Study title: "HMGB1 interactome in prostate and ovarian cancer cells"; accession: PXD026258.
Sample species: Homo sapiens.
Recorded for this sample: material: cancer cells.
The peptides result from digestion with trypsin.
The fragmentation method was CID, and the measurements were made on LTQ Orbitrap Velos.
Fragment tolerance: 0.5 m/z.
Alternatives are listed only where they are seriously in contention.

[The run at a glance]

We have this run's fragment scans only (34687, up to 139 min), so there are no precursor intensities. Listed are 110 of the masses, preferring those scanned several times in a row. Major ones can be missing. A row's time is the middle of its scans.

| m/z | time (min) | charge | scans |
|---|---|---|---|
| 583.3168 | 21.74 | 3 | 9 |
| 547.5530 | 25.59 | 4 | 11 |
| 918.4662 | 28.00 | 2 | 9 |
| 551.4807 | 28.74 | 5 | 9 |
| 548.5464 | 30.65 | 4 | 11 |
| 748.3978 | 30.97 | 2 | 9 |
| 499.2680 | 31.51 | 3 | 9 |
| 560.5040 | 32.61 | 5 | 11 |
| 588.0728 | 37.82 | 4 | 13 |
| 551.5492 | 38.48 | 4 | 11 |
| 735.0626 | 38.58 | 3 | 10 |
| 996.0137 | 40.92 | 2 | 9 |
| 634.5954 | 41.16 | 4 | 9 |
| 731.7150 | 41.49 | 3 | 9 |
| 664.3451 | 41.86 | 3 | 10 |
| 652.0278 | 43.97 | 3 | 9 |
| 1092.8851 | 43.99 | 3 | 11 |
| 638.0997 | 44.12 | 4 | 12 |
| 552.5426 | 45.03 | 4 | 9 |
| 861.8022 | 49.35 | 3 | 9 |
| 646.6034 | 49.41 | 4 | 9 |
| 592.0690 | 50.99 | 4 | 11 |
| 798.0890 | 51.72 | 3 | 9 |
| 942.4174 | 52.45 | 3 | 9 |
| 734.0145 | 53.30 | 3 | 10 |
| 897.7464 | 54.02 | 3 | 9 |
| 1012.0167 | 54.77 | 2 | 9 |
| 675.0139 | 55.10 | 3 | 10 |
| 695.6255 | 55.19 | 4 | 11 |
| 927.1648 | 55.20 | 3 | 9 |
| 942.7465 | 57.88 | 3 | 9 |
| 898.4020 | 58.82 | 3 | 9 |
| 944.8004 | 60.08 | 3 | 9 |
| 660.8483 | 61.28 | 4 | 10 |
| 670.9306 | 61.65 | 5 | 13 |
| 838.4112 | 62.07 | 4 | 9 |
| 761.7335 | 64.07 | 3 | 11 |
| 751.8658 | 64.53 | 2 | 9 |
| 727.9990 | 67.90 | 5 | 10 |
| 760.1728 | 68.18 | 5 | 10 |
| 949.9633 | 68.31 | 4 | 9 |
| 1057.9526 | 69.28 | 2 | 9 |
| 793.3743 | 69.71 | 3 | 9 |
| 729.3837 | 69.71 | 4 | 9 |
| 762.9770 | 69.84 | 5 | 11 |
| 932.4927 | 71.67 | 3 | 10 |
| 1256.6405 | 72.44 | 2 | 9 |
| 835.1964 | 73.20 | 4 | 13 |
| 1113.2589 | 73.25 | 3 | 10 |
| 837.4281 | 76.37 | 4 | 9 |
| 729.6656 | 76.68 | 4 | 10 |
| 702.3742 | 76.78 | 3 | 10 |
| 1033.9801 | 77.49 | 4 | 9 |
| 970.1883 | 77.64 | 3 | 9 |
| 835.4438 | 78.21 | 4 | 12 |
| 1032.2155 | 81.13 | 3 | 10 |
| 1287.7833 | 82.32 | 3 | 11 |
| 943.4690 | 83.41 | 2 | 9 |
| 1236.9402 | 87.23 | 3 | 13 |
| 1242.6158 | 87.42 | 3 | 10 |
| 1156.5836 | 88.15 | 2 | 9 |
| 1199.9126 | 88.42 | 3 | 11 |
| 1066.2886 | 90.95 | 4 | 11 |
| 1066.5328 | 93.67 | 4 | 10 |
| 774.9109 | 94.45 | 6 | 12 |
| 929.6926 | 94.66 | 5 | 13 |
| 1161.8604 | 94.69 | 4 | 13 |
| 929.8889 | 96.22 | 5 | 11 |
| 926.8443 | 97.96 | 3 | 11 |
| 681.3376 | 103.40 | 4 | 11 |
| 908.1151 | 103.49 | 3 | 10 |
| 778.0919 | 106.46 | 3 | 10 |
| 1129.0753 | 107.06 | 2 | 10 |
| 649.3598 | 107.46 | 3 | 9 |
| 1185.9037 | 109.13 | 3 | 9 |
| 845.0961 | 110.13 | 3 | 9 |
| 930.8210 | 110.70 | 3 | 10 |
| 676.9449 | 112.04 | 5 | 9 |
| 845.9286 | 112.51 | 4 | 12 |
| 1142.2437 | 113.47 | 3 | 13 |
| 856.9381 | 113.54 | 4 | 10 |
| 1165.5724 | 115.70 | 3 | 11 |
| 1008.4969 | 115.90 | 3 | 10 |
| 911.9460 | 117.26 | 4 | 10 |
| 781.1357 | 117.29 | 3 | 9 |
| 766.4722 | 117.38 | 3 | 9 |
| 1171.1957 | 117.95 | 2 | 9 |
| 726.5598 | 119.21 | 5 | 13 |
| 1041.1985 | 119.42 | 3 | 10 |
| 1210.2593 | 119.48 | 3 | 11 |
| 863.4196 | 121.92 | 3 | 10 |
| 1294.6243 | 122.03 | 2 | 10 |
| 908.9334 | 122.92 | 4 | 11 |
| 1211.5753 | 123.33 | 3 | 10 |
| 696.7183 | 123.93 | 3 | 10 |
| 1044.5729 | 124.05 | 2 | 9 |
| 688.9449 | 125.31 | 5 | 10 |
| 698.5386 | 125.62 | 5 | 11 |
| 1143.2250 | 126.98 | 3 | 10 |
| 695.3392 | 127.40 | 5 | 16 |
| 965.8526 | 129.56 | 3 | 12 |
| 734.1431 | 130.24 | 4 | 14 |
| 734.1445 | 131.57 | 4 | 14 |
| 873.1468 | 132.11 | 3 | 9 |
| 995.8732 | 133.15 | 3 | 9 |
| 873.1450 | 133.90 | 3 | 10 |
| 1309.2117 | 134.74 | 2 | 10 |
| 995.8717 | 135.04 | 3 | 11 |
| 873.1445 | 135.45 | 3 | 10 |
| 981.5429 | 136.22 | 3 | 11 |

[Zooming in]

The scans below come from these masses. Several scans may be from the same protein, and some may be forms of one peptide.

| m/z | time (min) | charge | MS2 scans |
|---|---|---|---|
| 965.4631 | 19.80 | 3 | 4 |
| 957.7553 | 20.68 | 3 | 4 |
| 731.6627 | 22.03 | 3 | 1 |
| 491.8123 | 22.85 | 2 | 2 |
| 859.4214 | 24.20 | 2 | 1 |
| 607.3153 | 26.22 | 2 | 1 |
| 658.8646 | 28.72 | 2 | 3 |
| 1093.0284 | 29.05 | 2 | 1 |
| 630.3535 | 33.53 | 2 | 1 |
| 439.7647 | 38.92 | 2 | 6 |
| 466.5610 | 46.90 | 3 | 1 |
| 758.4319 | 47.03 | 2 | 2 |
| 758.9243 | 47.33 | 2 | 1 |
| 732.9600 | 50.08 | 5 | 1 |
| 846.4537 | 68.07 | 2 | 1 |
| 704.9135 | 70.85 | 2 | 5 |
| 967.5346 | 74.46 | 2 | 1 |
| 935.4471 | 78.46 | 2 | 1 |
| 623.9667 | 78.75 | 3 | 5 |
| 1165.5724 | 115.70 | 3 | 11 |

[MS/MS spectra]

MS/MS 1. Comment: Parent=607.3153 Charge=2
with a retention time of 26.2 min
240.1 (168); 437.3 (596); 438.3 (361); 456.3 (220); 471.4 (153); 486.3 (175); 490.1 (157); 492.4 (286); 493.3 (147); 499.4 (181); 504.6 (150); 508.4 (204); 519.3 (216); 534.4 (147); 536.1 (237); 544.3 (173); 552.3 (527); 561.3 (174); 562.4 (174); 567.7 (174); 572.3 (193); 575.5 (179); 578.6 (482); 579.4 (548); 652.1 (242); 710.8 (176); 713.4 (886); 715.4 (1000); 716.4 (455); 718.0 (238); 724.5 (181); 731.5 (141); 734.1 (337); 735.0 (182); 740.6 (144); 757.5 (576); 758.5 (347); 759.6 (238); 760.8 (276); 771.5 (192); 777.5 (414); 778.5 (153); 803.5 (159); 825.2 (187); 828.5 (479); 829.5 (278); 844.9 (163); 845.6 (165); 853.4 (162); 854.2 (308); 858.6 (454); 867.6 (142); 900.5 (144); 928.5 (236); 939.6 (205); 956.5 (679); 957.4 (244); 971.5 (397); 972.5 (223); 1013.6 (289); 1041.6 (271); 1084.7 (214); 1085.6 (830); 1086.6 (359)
Sequence: KEQIYDVYR (prob. 99%)
Assignments: 240.1 = b2-H2O | 437.3 = y3 | 499.4 = b4 | 534.4 = y4-H2O or y8-H2O²⁺ | 552.3 = y4 | 715.4 = y5 | 716.4 = y5 M+1 | 777.5 = b6 | 778.5 = b6 M+1 | 828.5 = y6 | 829.5 = y6 M+1 | 956.5 = y7 | 957.4 = y7 M+1 | 1085.6 = y8 | 1086.6 = y8 M+1

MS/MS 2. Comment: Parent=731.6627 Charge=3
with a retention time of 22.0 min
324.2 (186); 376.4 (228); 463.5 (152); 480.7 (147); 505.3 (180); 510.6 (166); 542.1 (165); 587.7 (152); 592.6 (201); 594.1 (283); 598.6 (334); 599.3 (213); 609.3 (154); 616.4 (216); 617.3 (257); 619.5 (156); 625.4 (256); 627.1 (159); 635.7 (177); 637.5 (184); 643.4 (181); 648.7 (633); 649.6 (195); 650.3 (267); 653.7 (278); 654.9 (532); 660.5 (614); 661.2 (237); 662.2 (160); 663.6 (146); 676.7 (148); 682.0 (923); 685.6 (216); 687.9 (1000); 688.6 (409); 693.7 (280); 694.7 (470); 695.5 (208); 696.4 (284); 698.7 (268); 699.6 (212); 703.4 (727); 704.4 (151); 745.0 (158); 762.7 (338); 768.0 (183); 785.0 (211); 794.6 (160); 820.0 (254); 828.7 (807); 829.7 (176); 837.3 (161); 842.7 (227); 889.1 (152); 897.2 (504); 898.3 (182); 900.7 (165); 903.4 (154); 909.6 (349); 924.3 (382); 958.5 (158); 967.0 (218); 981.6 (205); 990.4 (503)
Sequence: LTWHSYPSEDDDKKDDKN (prob. 99%)
Assignments: 376.4 = y3 | 598.6 = y15³⁺ | 619.5 = y5 | 625.4 = b5 | 654.9 = y11²⁺ | 660.5 = y16³⁺ | 687.9 = b17³⁺ | 703.4 = y12²⁺ | 785.0 = y13²⁺ | 828.7 = y14²⁺ | 897.2 = y15²⁺ | 909.6 = b15²⁺ | 967.0 = b16²⁺ | 990.4 = y16²⁺

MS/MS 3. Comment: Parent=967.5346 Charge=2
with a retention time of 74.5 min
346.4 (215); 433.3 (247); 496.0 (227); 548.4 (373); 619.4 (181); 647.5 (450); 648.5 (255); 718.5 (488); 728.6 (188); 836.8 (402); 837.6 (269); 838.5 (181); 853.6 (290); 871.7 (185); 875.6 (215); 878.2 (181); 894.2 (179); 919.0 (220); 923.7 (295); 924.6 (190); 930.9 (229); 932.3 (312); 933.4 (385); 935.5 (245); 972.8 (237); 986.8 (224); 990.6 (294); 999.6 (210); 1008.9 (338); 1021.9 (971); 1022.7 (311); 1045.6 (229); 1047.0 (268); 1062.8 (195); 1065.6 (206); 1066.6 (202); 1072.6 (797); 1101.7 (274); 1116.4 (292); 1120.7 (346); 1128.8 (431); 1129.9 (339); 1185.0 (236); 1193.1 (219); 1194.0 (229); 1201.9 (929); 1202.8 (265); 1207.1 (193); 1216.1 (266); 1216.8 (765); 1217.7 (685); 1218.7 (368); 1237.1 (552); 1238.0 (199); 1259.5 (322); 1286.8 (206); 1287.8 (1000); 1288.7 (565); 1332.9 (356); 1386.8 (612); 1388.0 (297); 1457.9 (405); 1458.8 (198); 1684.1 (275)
Sequence: HILLAVAN[+0.9840]DEELNQLLK (prob. 98%)
Assignments: 346.4 = b3-H2O | 548.4 = b5 | 647.5 = b6 | 718.5 = b7 | 728.6 = y6 | 1101.7 = y9 | 1216.8 = y10 | 1217.7 = y10 M+1 | 1287.8 = y11 | 1288.7 = y11 M+1 | 1386.8 = y12 | 1388.0 = y12 M+1 | 1457.9 = y13 | 1458.8 = y13 M+1 | 1684.1 = y15

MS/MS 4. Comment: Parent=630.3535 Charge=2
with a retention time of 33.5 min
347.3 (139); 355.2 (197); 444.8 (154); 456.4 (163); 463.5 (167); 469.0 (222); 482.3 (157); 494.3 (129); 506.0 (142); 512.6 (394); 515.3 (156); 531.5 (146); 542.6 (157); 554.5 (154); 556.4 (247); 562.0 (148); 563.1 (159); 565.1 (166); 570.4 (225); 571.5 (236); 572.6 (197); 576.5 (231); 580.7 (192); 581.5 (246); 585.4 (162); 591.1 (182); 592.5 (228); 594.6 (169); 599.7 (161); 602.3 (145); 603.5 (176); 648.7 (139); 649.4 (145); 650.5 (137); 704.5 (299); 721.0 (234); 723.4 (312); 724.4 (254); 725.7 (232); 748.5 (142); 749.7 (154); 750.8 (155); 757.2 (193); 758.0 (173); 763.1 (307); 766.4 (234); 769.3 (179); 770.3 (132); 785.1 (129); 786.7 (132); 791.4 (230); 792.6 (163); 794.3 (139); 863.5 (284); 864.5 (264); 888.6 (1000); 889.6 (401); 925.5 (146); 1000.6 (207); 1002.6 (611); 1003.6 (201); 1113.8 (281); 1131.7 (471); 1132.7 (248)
Sequence: KENPSPLFSIK (prob. 99%)
Assignments: 347.3 = y3 | 355.2 = b3-NH3 | 444.8 = y8²⁺ | 494.3 = y4 | 556.4 = b5 | 704.5 = y6 | 748.5 = b7-H2O | 766.4 = b7 | 791.4 = y7 | 888.6 = y8 | 889.6 = y8 M+1 | 1000.6 = b9 | 1002.6 = y9 | 1003.6 = y9 M+1 | 1113.8 = b10 | 1131.7 = y10 | 1132.7 = y10 M+1

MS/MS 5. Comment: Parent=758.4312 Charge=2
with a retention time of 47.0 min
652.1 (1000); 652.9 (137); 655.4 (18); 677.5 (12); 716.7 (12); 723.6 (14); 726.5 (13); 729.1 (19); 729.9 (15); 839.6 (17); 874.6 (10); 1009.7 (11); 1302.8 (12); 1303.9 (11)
Sequence: NVPPVGILAPEANPK (prob. 90%)
Assignments: 652.1 = y13²⁺ | 655.4 = y6 | 677.5 = b7

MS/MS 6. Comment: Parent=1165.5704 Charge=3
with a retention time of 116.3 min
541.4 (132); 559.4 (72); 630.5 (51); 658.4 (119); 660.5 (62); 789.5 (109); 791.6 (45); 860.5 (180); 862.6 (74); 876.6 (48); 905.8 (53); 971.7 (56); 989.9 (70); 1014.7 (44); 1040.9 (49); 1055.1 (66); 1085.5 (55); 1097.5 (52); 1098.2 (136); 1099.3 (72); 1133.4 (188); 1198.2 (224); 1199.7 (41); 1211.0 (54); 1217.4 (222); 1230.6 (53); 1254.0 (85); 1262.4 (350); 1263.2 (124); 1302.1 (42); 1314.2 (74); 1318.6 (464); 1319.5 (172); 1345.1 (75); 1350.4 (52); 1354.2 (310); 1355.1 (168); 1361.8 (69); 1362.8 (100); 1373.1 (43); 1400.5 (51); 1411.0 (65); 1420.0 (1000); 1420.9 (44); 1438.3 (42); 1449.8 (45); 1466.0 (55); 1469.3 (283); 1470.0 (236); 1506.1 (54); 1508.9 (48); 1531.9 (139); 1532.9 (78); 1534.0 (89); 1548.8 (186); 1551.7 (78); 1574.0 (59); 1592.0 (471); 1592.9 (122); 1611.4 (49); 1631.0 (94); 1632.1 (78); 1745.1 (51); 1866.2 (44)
Sequence: no peptide assigned

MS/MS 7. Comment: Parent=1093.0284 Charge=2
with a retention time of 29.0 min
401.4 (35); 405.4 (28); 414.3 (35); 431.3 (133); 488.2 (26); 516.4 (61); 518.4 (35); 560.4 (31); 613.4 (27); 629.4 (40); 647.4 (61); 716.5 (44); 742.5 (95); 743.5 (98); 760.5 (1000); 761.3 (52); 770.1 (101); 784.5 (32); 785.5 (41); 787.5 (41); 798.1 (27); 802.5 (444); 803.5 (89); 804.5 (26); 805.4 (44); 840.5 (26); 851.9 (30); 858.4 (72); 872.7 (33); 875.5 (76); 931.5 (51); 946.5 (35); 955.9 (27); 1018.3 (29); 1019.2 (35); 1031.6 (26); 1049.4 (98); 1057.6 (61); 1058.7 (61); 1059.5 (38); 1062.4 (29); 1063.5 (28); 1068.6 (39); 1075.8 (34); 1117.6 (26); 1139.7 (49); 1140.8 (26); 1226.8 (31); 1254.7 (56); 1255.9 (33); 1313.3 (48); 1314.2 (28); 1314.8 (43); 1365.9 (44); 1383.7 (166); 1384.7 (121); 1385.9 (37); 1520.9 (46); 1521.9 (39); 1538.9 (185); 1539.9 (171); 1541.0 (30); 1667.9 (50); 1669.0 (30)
Sequence: KFEIEPQSSAHEPGGSLSER (prob. 99%)
Assignments: 405.4 = b3 | 518.4 = b4 | 629.4 = b5-H2O | 647.4 = b5 | 716.5 = a6 | 760.5 = b14-H2O²⁺ | 770.1 = y15²⁺ | 784.5 = y8-H2O | 785.5 = y8-NH3 | 802.5 = y8 | 803.5 = y8 M+1 | 872.7 = b7 | 931.5 = y9 | 1068.6 = y10 | 1117.6 = b10 | 1139.7 = y11 | 1140.8 = y11 M+1 | 1254.7 = b11 | 1255.9 = b11 M+1 | 1365.9 = b12-H2O | 1383.7 = b12 | 1384.7 = b12 M+1 | 1538.9 = y15 | 1539.9 = y15 M+1 | 1667.9 = y16 | 1669.0 = y16 M+1

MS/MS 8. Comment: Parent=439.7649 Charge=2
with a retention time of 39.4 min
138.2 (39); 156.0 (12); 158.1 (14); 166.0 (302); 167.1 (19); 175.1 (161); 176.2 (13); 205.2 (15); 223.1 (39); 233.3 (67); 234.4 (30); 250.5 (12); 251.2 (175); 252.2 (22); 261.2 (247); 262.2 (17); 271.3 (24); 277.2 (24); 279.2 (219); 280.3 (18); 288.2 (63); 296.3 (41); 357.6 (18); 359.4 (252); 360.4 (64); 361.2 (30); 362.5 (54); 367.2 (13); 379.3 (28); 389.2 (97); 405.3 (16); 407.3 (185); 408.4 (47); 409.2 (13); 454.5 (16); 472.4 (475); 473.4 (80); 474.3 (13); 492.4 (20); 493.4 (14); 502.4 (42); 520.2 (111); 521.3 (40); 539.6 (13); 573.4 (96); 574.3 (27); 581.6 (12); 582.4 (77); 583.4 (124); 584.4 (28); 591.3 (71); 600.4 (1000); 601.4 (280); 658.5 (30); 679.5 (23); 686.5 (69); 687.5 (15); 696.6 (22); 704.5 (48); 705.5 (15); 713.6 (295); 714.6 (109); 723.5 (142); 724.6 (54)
Sequence: YIRSALR (prob. 30%)
Assignments: 175.1 = y1 | 277.2 = b2 | 288.2 = y2 | 359.4 = y3 | 360.4 = y3 M+1 | 520.2 = b4 | 521.3 = b4 M+1 | 573.4 = b5-H2O | 591.3 = b5 | 686.5 = b6-H2O | 687.5 = b6-H2O M+1 | 704.5 = b6 | 705.5 = b6 M+1

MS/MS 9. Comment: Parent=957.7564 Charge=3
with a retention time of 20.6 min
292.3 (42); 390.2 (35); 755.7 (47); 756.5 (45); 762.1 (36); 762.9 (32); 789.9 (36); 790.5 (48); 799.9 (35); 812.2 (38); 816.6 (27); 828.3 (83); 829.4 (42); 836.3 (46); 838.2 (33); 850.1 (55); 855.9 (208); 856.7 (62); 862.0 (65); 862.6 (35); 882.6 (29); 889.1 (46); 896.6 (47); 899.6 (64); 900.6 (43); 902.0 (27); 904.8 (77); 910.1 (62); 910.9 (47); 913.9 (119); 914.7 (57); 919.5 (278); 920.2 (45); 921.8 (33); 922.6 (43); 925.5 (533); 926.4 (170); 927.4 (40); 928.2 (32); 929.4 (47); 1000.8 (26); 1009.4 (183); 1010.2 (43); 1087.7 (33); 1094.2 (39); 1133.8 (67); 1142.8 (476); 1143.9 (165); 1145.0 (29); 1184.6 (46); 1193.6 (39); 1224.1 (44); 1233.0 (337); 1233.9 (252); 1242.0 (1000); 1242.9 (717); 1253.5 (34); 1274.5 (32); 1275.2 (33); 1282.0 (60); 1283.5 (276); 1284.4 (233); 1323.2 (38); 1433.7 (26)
Sequence: AHT[+79.9663]PTPGIYMGRPTHSGGGGGGGGGGGGGGGGR (prob. 65%); alternatively AHTPT[+79.9663]PGIYMGRPTHSGGGGGGGGGGGGGGGGR (prob. 20%)
These differ only in where the modification sits.
Assignments (best match): 390.2 = b3 | 828.3 = y30³⁺ | 855.9 = y31-H3PO4³⁺ or b30-H2O³⁺ | 925.5 = precursor-H3PO4³⁺ | 929.4 = b19-H3PO4²⁺ | 1009.4 = y25²⁺ | 1094.2 = y27²⁺ | 1142.8 = y28²⁺ | 1233.0 = y30-H2O²⁺ or y30-NH3²⁺ | 1242.0 = y30²⁺

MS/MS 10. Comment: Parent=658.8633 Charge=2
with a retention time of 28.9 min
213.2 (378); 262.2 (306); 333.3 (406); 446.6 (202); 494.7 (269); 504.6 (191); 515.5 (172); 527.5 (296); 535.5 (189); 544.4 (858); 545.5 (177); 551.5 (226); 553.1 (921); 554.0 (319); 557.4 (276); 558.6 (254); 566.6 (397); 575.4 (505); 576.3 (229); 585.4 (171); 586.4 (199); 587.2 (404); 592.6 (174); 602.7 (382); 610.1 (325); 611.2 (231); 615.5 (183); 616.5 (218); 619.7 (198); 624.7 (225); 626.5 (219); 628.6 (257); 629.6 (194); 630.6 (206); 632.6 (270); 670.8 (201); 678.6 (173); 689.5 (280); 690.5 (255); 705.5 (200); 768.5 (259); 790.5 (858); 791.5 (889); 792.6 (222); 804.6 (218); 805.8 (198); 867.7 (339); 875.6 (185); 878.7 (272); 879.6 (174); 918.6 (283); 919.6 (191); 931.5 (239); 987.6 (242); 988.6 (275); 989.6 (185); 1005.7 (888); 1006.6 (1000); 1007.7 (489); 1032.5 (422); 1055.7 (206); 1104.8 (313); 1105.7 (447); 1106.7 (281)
Sequence: VLVSQTNELASR (prob. 99%)
Assignments: 213.2 = b2 | 262.2 = y2 | 333.3 = y3 | 527.5 = b5 | 553.1 = y10²⁺ | 557.4 = y5-H2O | 575.4 = y5 | 576.3 = y5 M+1 | 628.6 = b6 | 689.5 = y6 | 790.5 = y7 | 918.6 = y8 | 919.6 = y8 M+1 | 1005.7 = y9 | 1055.7 = b10 | 1104.8 = y10

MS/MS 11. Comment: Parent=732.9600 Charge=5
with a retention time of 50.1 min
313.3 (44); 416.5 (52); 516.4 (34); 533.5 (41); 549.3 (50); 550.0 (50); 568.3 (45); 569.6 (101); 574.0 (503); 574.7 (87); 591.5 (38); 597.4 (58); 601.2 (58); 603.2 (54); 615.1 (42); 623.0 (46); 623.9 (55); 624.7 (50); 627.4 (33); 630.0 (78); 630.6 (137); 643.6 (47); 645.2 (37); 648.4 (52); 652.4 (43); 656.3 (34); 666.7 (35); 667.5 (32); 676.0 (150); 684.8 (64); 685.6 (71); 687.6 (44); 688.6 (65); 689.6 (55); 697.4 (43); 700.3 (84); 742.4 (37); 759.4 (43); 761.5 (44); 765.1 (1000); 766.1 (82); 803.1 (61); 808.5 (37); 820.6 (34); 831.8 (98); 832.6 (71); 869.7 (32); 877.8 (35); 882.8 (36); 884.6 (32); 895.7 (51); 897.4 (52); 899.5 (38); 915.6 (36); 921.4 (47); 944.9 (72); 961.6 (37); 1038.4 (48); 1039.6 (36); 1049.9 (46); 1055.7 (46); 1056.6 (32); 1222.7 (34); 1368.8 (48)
Sequence: EVSLMHDEDPSQPPPLPEGTQEPHLLRPDAAEK picked at isotope +1 (prob. 85%)
Assignments: 676.0 = b12-H2O²⁺ | 697.4 = b6 | 700.3 = y19³⁺ | 765.1 = y21³⁺ | 831.8 = y15²⁺ | 899.5 = y8 | 1038.4 = b9-H2O | 1039.6 = b9-H2O M+1

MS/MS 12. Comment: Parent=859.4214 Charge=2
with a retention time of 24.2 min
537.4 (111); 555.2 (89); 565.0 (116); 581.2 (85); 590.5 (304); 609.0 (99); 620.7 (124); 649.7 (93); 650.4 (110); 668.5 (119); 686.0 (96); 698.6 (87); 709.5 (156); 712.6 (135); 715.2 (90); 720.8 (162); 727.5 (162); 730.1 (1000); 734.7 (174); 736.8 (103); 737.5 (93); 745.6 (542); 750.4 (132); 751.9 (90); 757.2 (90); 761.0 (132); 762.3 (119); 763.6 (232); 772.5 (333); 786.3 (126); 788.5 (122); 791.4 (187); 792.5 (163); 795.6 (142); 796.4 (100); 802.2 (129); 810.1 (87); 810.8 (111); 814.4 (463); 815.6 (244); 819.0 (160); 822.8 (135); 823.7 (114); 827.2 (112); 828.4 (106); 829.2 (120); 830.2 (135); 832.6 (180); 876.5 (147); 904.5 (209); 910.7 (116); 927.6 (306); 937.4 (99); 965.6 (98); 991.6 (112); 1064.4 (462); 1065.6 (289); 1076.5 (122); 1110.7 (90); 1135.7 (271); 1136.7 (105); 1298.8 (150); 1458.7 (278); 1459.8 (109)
Sequence: AFNSYAHLSHSQDIK (prob. 99%)
Assignments: 590.5 = y5 | 727.5 = y6 | 730.1 = b13²⁺ | 750.4 = y13²⁺ | 791.4 = b7 | 814.4 = y7 | 815.6 = y7 M+1 | 904.5 = b8 | 927.6 = y8 | 991.6 = b9 | 1064.4 = y9 | 1065.6 = y9 M+1 | 1110.7 = b10-H2O | 1135.7 = y10 | 1136.7 = y10 M+1 | 1298.8 = y11 | 1458.7 = b13 | 1459.8 = b13 M+1

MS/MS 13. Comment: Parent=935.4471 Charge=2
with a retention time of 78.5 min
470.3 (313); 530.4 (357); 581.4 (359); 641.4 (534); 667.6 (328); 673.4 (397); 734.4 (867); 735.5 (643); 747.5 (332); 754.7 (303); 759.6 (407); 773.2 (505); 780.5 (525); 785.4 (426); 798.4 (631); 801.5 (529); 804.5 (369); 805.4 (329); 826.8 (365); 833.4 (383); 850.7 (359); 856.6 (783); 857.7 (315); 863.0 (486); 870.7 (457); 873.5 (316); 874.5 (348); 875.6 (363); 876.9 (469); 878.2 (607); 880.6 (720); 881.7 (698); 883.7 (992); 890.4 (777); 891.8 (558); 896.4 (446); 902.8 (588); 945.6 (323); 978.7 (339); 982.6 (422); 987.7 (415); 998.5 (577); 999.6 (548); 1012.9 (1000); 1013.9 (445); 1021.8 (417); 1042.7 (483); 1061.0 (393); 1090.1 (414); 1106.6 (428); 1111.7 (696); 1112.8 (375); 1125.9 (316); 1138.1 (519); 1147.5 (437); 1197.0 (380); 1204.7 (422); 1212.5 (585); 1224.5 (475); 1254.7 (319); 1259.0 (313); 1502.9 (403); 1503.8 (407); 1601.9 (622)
Sequence: MHVDEFIDELLHSER (prob. 80%)
Assignments: 641.4 = y5 | 754.7 = y6 | 801.5 = y13²⁺ | 883.7 = y7 | 998.5 = y8 | 1111.7 = y9 | 1112.8 = y9 M+1 | 1259.0 = y10 | 1502.9 = y12 | 1503.8 = y12 M+1 | 1601.9 = y13

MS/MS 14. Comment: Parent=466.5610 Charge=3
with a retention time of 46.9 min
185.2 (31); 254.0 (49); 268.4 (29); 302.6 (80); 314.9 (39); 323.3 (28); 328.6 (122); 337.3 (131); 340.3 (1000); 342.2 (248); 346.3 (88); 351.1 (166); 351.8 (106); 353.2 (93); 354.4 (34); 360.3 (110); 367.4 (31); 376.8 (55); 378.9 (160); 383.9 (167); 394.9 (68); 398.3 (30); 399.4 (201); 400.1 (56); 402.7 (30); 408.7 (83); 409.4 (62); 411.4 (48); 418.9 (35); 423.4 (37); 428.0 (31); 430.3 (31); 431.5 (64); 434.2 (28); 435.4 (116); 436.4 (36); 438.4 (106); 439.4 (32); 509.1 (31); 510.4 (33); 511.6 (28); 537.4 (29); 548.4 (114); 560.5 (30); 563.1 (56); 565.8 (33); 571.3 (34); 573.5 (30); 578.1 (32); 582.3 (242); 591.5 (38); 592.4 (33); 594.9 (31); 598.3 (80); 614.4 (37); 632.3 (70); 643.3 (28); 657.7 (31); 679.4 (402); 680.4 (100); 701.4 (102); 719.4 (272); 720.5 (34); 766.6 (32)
Sequence: SPHYFSPFRPY (prob. 99%)
Assignments: 185.2 = b2 | 340.3 = y5²⁺ | 360.3 = b6²⁺ | 383.9 = y6²⁺ | 408.7 = b7²⁺ | 582.3 = y4 | 632.3 = b5 | 679.4 = y5 | 680.4 = y5 M+1 | 701.4 = b6-H2O | 719.4 = b6 | 720.5 = b6 M+1

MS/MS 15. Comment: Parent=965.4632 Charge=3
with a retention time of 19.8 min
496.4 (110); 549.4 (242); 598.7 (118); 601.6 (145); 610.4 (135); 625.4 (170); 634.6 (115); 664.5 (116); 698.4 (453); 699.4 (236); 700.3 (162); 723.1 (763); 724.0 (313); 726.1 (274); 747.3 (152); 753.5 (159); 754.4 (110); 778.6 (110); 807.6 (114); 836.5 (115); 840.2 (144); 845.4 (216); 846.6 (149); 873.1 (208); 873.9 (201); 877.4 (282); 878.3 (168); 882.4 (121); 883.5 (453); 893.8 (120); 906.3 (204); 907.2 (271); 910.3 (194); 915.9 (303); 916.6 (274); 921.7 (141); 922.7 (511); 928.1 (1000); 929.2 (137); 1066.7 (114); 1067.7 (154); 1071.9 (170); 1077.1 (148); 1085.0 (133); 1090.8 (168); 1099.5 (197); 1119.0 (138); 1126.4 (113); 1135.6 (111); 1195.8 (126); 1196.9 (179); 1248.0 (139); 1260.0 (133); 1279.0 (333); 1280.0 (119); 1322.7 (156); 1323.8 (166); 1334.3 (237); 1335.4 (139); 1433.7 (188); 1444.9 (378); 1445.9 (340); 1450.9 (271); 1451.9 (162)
Sequence: IPQGTQQGQQQQQPQQQQHPSQHVM (prob. 90%)
Assignments: 496.4 = y4-H2O | 625.4 = b6 | 698.4 = y6 | 699.4 = y6 M+1 | 723.1 = y12²⁺ | 726.1 = b13²⁺ | 753.5 = b7 | 893.8 = b16-H2O²⁺ | 915.9 = b24³⁺ | 928.1 = y24³⁺ | 1066.7 = b10 | 1071.9 = y18²⁺ | 1099.5 = b19²⁺ | 1135.6 = y19²⁺ | 1279.0 = y22²⁺ | 1322.7 = b12 | 1323.8 = b23²⁺ | 1444.9 = y12 | 1445.9 = y12 M+1 | 1450.9 = b13 | 1451.9 = b13 M+1

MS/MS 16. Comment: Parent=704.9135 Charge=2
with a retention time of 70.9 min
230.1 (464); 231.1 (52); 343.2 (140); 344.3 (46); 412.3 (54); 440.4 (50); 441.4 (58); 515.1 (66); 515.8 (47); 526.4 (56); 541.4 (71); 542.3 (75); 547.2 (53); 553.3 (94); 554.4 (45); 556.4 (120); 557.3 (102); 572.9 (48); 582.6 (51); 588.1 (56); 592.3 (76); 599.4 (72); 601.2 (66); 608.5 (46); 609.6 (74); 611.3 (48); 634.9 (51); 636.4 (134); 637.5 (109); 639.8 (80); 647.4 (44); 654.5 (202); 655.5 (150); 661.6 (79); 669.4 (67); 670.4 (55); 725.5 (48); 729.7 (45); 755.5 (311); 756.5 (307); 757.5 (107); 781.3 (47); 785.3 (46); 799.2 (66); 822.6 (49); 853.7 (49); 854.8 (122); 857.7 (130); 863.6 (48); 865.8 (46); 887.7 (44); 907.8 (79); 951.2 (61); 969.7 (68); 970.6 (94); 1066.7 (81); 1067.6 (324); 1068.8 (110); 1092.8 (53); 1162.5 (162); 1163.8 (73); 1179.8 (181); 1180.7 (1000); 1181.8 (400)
Sequence: not identified

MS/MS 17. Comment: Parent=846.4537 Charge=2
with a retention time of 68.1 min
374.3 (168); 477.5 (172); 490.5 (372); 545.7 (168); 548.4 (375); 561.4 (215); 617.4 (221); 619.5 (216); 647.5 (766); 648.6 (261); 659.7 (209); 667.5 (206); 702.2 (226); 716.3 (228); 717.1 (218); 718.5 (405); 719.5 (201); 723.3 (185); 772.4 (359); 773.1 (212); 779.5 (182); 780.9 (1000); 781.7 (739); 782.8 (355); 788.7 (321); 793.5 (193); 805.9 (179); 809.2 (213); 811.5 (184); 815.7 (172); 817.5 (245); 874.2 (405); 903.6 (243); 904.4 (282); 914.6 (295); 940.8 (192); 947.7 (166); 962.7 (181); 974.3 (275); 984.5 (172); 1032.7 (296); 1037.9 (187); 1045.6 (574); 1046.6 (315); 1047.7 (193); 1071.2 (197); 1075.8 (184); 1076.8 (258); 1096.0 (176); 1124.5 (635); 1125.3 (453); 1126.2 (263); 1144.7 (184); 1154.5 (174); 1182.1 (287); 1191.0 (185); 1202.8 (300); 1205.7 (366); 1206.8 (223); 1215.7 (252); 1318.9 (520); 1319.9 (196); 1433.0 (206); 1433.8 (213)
Compared with scan 3, this peptide measures about 242.16 Da lighter. Shared peaks include scan 3's b5, b6 and b7. Shifted by that mass: scan 3's y11 to 1045.6 (y9 here), y12 to 1144.7 (y10 here), y13 to 1215.7 (y11 here).
Sequence: HILLAVANDEELNQL (prob. 99%)
Assignments: 374.3 = y3 | 477.5 = b4 | 548.4 = b5 | 619.5 = a6 | 647.5 = b6 | 648.6 = b6 M+1 | 718.5 = b7 | 719.5 = b7 M+1 | 780.9 = b14²⁺ | 815.7 = b8-NH3 | 947.7 = b9 | 1045.6 = y9 | 1046.6 = y9 M+1 | 1076.8 = b10 | 1144.7 = y10 | 1205.7 = b11 | 1206.8 = b11 M+1 | 1215.7 = y11 | 1318.9 = b12 | 1319.9 = b12 M+1 | 1433.0 = b13 | 1433.8 = b13 M+1

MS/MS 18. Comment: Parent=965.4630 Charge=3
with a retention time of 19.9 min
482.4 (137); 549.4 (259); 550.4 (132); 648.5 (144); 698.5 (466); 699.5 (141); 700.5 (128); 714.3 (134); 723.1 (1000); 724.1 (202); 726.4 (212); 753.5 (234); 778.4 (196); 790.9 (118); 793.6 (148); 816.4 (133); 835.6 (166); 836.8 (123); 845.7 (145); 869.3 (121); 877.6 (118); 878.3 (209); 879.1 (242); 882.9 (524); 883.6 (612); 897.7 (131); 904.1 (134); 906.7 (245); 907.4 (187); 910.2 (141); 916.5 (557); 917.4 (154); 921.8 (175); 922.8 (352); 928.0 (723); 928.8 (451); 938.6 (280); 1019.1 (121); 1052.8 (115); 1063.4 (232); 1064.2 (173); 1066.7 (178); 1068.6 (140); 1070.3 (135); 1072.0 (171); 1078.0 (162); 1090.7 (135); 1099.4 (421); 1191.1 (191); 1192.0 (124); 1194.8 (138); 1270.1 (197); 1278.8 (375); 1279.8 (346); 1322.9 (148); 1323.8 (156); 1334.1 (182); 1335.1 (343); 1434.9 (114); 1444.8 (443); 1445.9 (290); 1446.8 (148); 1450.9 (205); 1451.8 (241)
Same precursor as scan 15 and at about the same time. Recurring here: that scan's b19²⁺, b23²⁺, y6, y12, y12²⁺, y18²⁺, y22²⁺ and y24³⁺.
Sequence: IPQGTQQGQQQQQPQQQQHPSQHVM (prob. 99%)
Assignments: 482.4 = y8²⁺ or y12³⁺ | 698.5 = y6 | 699.5 = y6 M+1 | 723.1 = y12²⁺ | 753.5 = b7 | 793.6 = b8-NH3 | 835.6 = y7 | 882.9 = b23³⁺ | 928.0 = y24³⁺ | 938.6 = b9 | 1066.7 = b10 | 1072.0 = y18²⁺ | 1099.4 = b19²⁺ | 1194.8 = b11 | 1278.8 = y22²⁺ | 1322.9 = b12 | 1323.8 = b23²⁺ | 1444.8 = y12 | 1445.9 = y12 M+1 | 1450.9 = b13

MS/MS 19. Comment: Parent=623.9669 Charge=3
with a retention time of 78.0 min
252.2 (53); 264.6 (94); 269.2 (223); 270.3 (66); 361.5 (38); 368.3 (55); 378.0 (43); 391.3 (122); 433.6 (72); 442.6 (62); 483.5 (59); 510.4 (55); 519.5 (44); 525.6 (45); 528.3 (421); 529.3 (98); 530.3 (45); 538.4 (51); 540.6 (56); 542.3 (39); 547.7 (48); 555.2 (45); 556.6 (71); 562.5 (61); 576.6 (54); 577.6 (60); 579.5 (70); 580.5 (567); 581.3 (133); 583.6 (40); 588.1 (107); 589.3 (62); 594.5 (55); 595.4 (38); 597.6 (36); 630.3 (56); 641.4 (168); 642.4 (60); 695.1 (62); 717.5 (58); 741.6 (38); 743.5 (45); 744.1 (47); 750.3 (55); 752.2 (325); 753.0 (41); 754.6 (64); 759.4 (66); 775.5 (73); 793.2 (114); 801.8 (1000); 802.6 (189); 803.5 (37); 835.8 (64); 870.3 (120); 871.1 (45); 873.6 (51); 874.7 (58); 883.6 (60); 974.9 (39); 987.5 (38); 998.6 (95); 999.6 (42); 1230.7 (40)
Sequence: MHVDEFIDELLHSER (prob. 99%)
Assignments: 264.6 = y4²⁺ | 269.2 = b2 | 368.3 = b3 | 391.3 = y3 | 442.6 = y7²⁺ | 510.4 = y4-H2O | 528.3 = y4 | 529.3 = y4 M+1 | 556.6 = y9²⁺ | 580.5 = y14³⁺ | 641.4 = y5 | 642.4 = y5 M+1 | 752.2 = y12²⁺ | 754.6 = y6 | 759.4 = b6 | 801.8 = y13²⁺ | 870.3 = y14²⁺ | 883.6 = y7 | 987.5 = b8 | 998.6 = y8 | 999.6 = y8 M+1

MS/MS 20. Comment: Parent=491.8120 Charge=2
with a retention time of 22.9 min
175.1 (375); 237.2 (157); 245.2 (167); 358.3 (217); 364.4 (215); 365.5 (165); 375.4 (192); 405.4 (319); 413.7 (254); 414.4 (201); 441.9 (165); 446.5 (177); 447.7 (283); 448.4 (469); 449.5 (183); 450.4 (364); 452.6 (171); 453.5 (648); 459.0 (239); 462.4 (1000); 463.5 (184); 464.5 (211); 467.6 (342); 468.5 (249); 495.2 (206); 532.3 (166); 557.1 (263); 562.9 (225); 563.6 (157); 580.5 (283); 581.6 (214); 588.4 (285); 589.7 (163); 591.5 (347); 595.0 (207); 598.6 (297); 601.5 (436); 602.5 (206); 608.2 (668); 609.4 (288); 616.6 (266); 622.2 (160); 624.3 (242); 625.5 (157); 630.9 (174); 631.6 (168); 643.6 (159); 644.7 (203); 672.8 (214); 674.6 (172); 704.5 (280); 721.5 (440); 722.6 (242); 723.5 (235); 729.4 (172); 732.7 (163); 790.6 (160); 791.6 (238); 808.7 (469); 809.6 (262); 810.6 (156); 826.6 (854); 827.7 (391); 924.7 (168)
Sequence: RPQLILSR (prob. 99%)
Assignments: 175.1 = y1 | 237.2 = b2-NH3 | 245.2 = y2-NH3 or y4²⁺ | 364.4 = b3-H2O | 375.4 = y3 | 495.2 = b4 | 601.5 = y5 | 602.5 = y5 M+1 | 608.2 = b5 | 609.4 = b5 M+1 | 704.5 = b6-NH3 | 721.5 = b6 | 722.6 = b6 M+1 | 729.4 = y6 | 790.6 = b7-H2O | 791.6 = b7-NH3 | 808.7 = b7 | 809.6 = b7 M+1 | 826.6 = y7 | 827.7 = y7 M+1

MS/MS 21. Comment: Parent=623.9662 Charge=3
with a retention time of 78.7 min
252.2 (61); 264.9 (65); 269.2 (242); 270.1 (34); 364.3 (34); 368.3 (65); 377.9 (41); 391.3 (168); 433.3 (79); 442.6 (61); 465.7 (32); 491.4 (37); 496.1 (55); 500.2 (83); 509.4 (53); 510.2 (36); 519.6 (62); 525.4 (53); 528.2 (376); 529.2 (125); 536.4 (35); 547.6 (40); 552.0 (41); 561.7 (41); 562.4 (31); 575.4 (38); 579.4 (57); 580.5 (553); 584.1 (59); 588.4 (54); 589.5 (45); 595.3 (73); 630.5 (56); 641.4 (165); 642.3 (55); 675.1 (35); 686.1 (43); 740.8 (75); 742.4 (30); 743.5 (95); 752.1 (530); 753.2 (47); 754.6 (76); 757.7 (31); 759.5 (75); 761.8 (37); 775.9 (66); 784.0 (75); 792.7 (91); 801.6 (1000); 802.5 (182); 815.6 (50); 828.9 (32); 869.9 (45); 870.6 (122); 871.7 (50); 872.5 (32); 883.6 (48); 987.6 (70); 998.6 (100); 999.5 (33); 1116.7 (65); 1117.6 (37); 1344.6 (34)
Same precursor as scan 19. Shared peaks include that scan's y6, y7, y7²⁺, y8, y12²⁺, y13²⁺, y14²⁺ and y14³⁺.
Sequence: MHVDEFIDELLHSER (prob. 99%)
Assignments: 264.9 = y4²⁺ | 269.2 = b2 | 368.3 = b3 | 377.9 = y6²⁺ | 391.3 = y3 | 442.6 = y7²⁺ | 500.2 = y8²⁺ | 528.2 = y4 | 529.2 = y4 M+1 | 580.5 = y14³⁺ | 641.4 = y5 | 642.3 = y5 M+1 | 752.1 = y12²⁺ | 754.6 = y6 | 759.5 = b6 | 784.0 = b13²⁺ | 792.7 = y13-H2O²⁺ | 801.6 = y13²⁺ | 869.9 = y14²⁺ | 883.6 = y7 | 987.6 = b8 | 998.6 = y8 | 999.5 = y8 M+1 | 1116.7 = b9 | 1117.6 = b9 M+1

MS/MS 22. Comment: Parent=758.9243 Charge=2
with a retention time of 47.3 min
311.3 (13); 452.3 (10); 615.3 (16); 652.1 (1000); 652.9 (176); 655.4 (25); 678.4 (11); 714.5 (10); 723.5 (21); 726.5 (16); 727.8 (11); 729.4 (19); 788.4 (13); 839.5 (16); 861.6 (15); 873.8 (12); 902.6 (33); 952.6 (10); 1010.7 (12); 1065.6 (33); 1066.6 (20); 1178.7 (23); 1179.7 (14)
Sequence: no confident match

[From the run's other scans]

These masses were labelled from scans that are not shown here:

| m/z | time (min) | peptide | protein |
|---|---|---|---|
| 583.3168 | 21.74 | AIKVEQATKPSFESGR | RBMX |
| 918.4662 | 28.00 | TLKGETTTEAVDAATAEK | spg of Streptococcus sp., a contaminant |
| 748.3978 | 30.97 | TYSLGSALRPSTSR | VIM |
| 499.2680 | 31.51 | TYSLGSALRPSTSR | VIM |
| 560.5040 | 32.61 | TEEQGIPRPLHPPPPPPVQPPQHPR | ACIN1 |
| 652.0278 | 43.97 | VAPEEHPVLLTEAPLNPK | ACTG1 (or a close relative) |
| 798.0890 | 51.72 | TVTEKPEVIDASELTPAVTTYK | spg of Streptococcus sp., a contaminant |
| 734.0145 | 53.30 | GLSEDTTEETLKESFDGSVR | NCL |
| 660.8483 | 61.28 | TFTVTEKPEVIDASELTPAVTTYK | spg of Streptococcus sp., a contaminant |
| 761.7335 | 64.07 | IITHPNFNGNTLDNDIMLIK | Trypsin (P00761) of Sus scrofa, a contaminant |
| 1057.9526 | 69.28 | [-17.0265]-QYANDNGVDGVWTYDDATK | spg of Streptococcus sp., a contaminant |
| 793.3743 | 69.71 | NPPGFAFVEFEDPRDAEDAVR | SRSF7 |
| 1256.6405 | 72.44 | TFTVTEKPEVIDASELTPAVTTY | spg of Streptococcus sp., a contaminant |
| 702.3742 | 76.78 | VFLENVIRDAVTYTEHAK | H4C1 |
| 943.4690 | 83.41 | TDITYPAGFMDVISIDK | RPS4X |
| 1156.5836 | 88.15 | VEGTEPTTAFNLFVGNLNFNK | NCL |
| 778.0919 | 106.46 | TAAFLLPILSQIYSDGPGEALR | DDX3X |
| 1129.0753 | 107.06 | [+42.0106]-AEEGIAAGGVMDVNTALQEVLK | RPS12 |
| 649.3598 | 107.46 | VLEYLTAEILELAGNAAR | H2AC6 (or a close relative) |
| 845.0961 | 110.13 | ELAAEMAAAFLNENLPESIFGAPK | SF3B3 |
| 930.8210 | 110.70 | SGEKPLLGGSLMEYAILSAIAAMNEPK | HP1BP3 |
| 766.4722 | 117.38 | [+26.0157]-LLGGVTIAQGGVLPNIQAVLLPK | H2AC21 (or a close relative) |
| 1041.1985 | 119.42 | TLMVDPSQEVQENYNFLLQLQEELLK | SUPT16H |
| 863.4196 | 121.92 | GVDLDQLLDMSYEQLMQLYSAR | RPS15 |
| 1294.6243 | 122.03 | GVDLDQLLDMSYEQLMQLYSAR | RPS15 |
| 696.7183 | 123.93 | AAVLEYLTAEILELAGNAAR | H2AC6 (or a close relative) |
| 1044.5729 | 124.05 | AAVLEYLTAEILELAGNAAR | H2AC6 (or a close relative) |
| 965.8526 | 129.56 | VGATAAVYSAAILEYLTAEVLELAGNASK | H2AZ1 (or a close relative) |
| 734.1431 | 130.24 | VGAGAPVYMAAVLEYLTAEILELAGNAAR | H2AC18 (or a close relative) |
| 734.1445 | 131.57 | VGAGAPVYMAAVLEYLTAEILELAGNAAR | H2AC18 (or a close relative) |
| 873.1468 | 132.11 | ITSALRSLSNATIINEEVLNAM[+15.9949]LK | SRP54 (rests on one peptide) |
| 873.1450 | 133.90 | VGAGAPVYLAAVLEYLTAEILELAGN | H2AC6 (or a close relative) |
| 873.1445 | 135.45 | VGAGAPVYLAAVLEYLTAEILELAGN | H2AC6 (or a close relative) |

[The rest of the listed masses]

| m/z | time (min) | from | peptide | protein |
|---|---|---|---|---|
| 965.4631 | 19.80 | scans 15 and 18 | IPQGTQQGQQQQQPQQQQHPSQHVM | TCF20 |
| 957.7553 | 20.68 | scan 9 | AHT[+79.9663]PTPGIYMGRPTHSGGGGGGGGGGGGGGGGR (site uncertain) | TRA2A |
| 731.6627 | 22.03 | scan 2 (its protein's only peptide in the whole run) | LTWHSYPSEDDDKKDDKN | CBX1 (rests on one peptide) |
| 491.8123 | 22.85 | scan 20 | RPQLILSR | NOL9 |
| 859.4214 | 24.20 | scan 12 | AFNSYAHLSHSQDIK | TCF20 |
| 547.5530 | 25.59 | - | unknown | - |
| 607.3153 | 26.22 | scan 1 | KEQIYDVYR | EIF4A3 |
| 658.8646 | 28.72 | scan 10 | VLVSQTNELASR | TCF20 |
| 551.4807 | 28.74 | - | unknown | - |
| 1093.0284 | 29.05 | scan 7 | KFEIEPQSSAHEPGGSLSER | TCF20 |
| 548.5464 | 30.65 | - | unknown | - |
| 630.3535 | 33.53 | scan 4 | KENPSPLFSIK | PHRF1 |
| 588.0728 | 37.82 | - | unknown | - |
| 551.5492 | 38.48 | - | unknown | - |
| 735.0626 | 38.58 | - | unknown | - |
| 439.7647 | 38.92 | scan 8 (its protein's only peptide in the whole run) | YIRSALR (only a guess) | CTNND1, if the peptide is right (rests on one peptide) |
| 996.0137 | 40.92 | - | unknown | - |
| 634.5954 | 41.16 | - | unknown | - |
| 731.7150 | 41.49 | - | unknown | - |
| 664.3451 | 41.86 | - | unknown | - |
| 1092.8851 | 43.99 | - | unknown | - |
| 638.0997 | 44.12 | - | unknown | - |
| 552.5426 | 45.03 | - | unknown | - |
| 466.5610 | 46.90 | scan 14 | SPHYFSPFRPY | SRSF9 |
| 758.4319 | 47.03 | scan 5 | NVPPVGILAPEANPK | TCF20 |
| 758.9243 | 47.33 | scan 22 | unknown | - |
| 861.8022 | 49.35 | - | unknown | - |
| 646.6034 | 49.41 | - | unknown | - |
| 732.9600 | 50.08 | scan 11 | EVSLMHDEDPSQPPPLPEGTQEPHLLRPDAAEK picked at isotope +1 | PHRF1 |
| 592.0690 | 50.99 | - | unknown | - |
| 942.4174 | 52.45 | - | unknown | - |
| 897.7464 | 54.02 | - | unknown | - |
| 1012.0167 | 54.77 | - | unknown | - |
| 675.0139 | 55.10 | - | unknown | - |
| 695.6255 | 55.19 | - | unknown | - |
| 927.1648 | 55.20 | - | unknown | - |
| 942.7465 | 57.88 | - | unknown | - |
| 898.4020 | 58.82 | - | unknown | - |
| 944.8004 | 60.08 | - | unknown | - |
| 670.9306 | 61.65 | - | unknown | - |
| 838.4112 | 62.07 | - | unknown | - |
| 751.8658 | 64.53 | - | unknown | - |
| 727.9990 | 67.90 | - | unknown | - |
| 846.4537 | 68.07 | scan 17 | HILLAVANDEELNQL | MACROH2A1 (or a close relative) |
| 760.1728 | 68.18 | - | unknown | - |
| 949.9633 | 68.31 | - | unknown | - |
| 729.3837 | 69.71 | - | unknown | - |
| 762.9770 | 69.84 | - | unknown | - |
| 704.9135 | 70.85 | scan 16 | unknown | - |
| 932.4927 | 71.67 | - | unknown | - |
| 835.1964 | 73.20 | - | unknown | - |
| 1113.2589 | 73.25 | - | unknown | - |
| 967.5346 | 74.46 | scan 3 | HILLAVAN[+0.9840]DEELNQLLK | MACROH2A1 (or a close relative) |
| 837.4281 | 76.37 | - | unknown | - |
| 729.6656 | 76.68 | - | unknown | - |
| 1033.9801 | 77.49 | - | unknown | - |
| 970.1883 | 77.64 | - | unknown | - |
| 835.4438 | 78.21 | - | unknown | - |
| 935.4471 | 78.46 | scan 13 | MHVDEFIDELLHSER (uncertain) | PRPF38A, if the peptide is right |
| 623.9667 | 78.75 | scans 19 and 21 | MHVDEFIDELLHSER | PRPF38A |
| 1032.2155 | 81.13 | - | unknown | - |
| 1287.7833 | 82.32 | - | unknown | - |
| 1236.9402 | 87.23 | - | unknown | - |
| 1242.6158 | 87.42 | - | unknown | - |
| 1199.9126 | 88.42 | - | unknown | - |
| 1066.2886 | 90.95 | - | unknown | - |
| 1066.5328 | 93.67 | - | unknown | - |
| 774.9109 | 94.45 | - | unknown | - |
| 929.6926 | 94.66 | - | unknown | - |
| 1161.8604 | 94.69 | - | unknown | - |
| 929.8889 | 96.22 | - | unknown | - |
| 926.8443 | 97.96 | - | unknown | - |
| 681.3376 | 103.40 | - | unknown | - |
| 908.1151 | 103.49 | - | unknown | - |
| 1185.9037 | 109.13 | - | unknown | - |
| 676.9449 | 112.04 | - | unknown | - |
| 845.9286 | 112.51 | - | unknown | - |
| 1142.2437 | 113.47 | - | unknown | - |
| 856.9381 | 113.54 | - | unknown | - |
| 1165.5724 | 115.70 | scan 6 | unknown | - |
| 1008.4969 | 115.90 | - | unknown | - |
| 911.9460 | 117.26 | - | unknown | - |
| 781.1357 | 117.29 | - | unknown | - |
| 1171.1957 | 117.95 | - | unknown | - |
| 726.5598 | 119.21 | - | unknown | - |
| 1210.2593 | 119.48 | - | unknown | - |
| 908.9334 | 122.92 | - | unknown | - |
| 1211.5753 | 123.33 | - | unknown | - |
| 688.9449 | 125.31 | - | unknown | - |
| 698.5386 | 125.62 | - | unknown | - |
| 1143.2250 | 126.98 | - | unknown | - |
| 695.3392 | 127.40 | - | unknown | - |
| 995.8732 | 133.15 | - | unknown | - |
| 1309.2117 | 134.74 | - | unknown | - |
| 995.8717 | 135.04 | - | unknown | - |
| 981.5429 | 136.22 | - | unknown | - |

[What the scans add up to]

- Scans 3 and 17: 2 peptides of Core histone macro-H2A.1 (MACROH2A1, O75367). These scans cover residues 80-96 of its 369 residues. Each could also come from a close relative.
- Scans 4 and 11: 2 peptides of PHD and RING finger domain-containing protein 1 (PHRF1, Q9P1Y6). These scans cover residues 810-820 and 1322-1354 of its 1649 residues.
- Scans 5, 7, 10, 12, 15 and 18: 5 peptides of Transcription factor 20 (TCF20, Q9UGU0). These scans cover residues 305-329, 790-801, 844-863, 1295-1309 and 1496-1510 of its 1960 residues.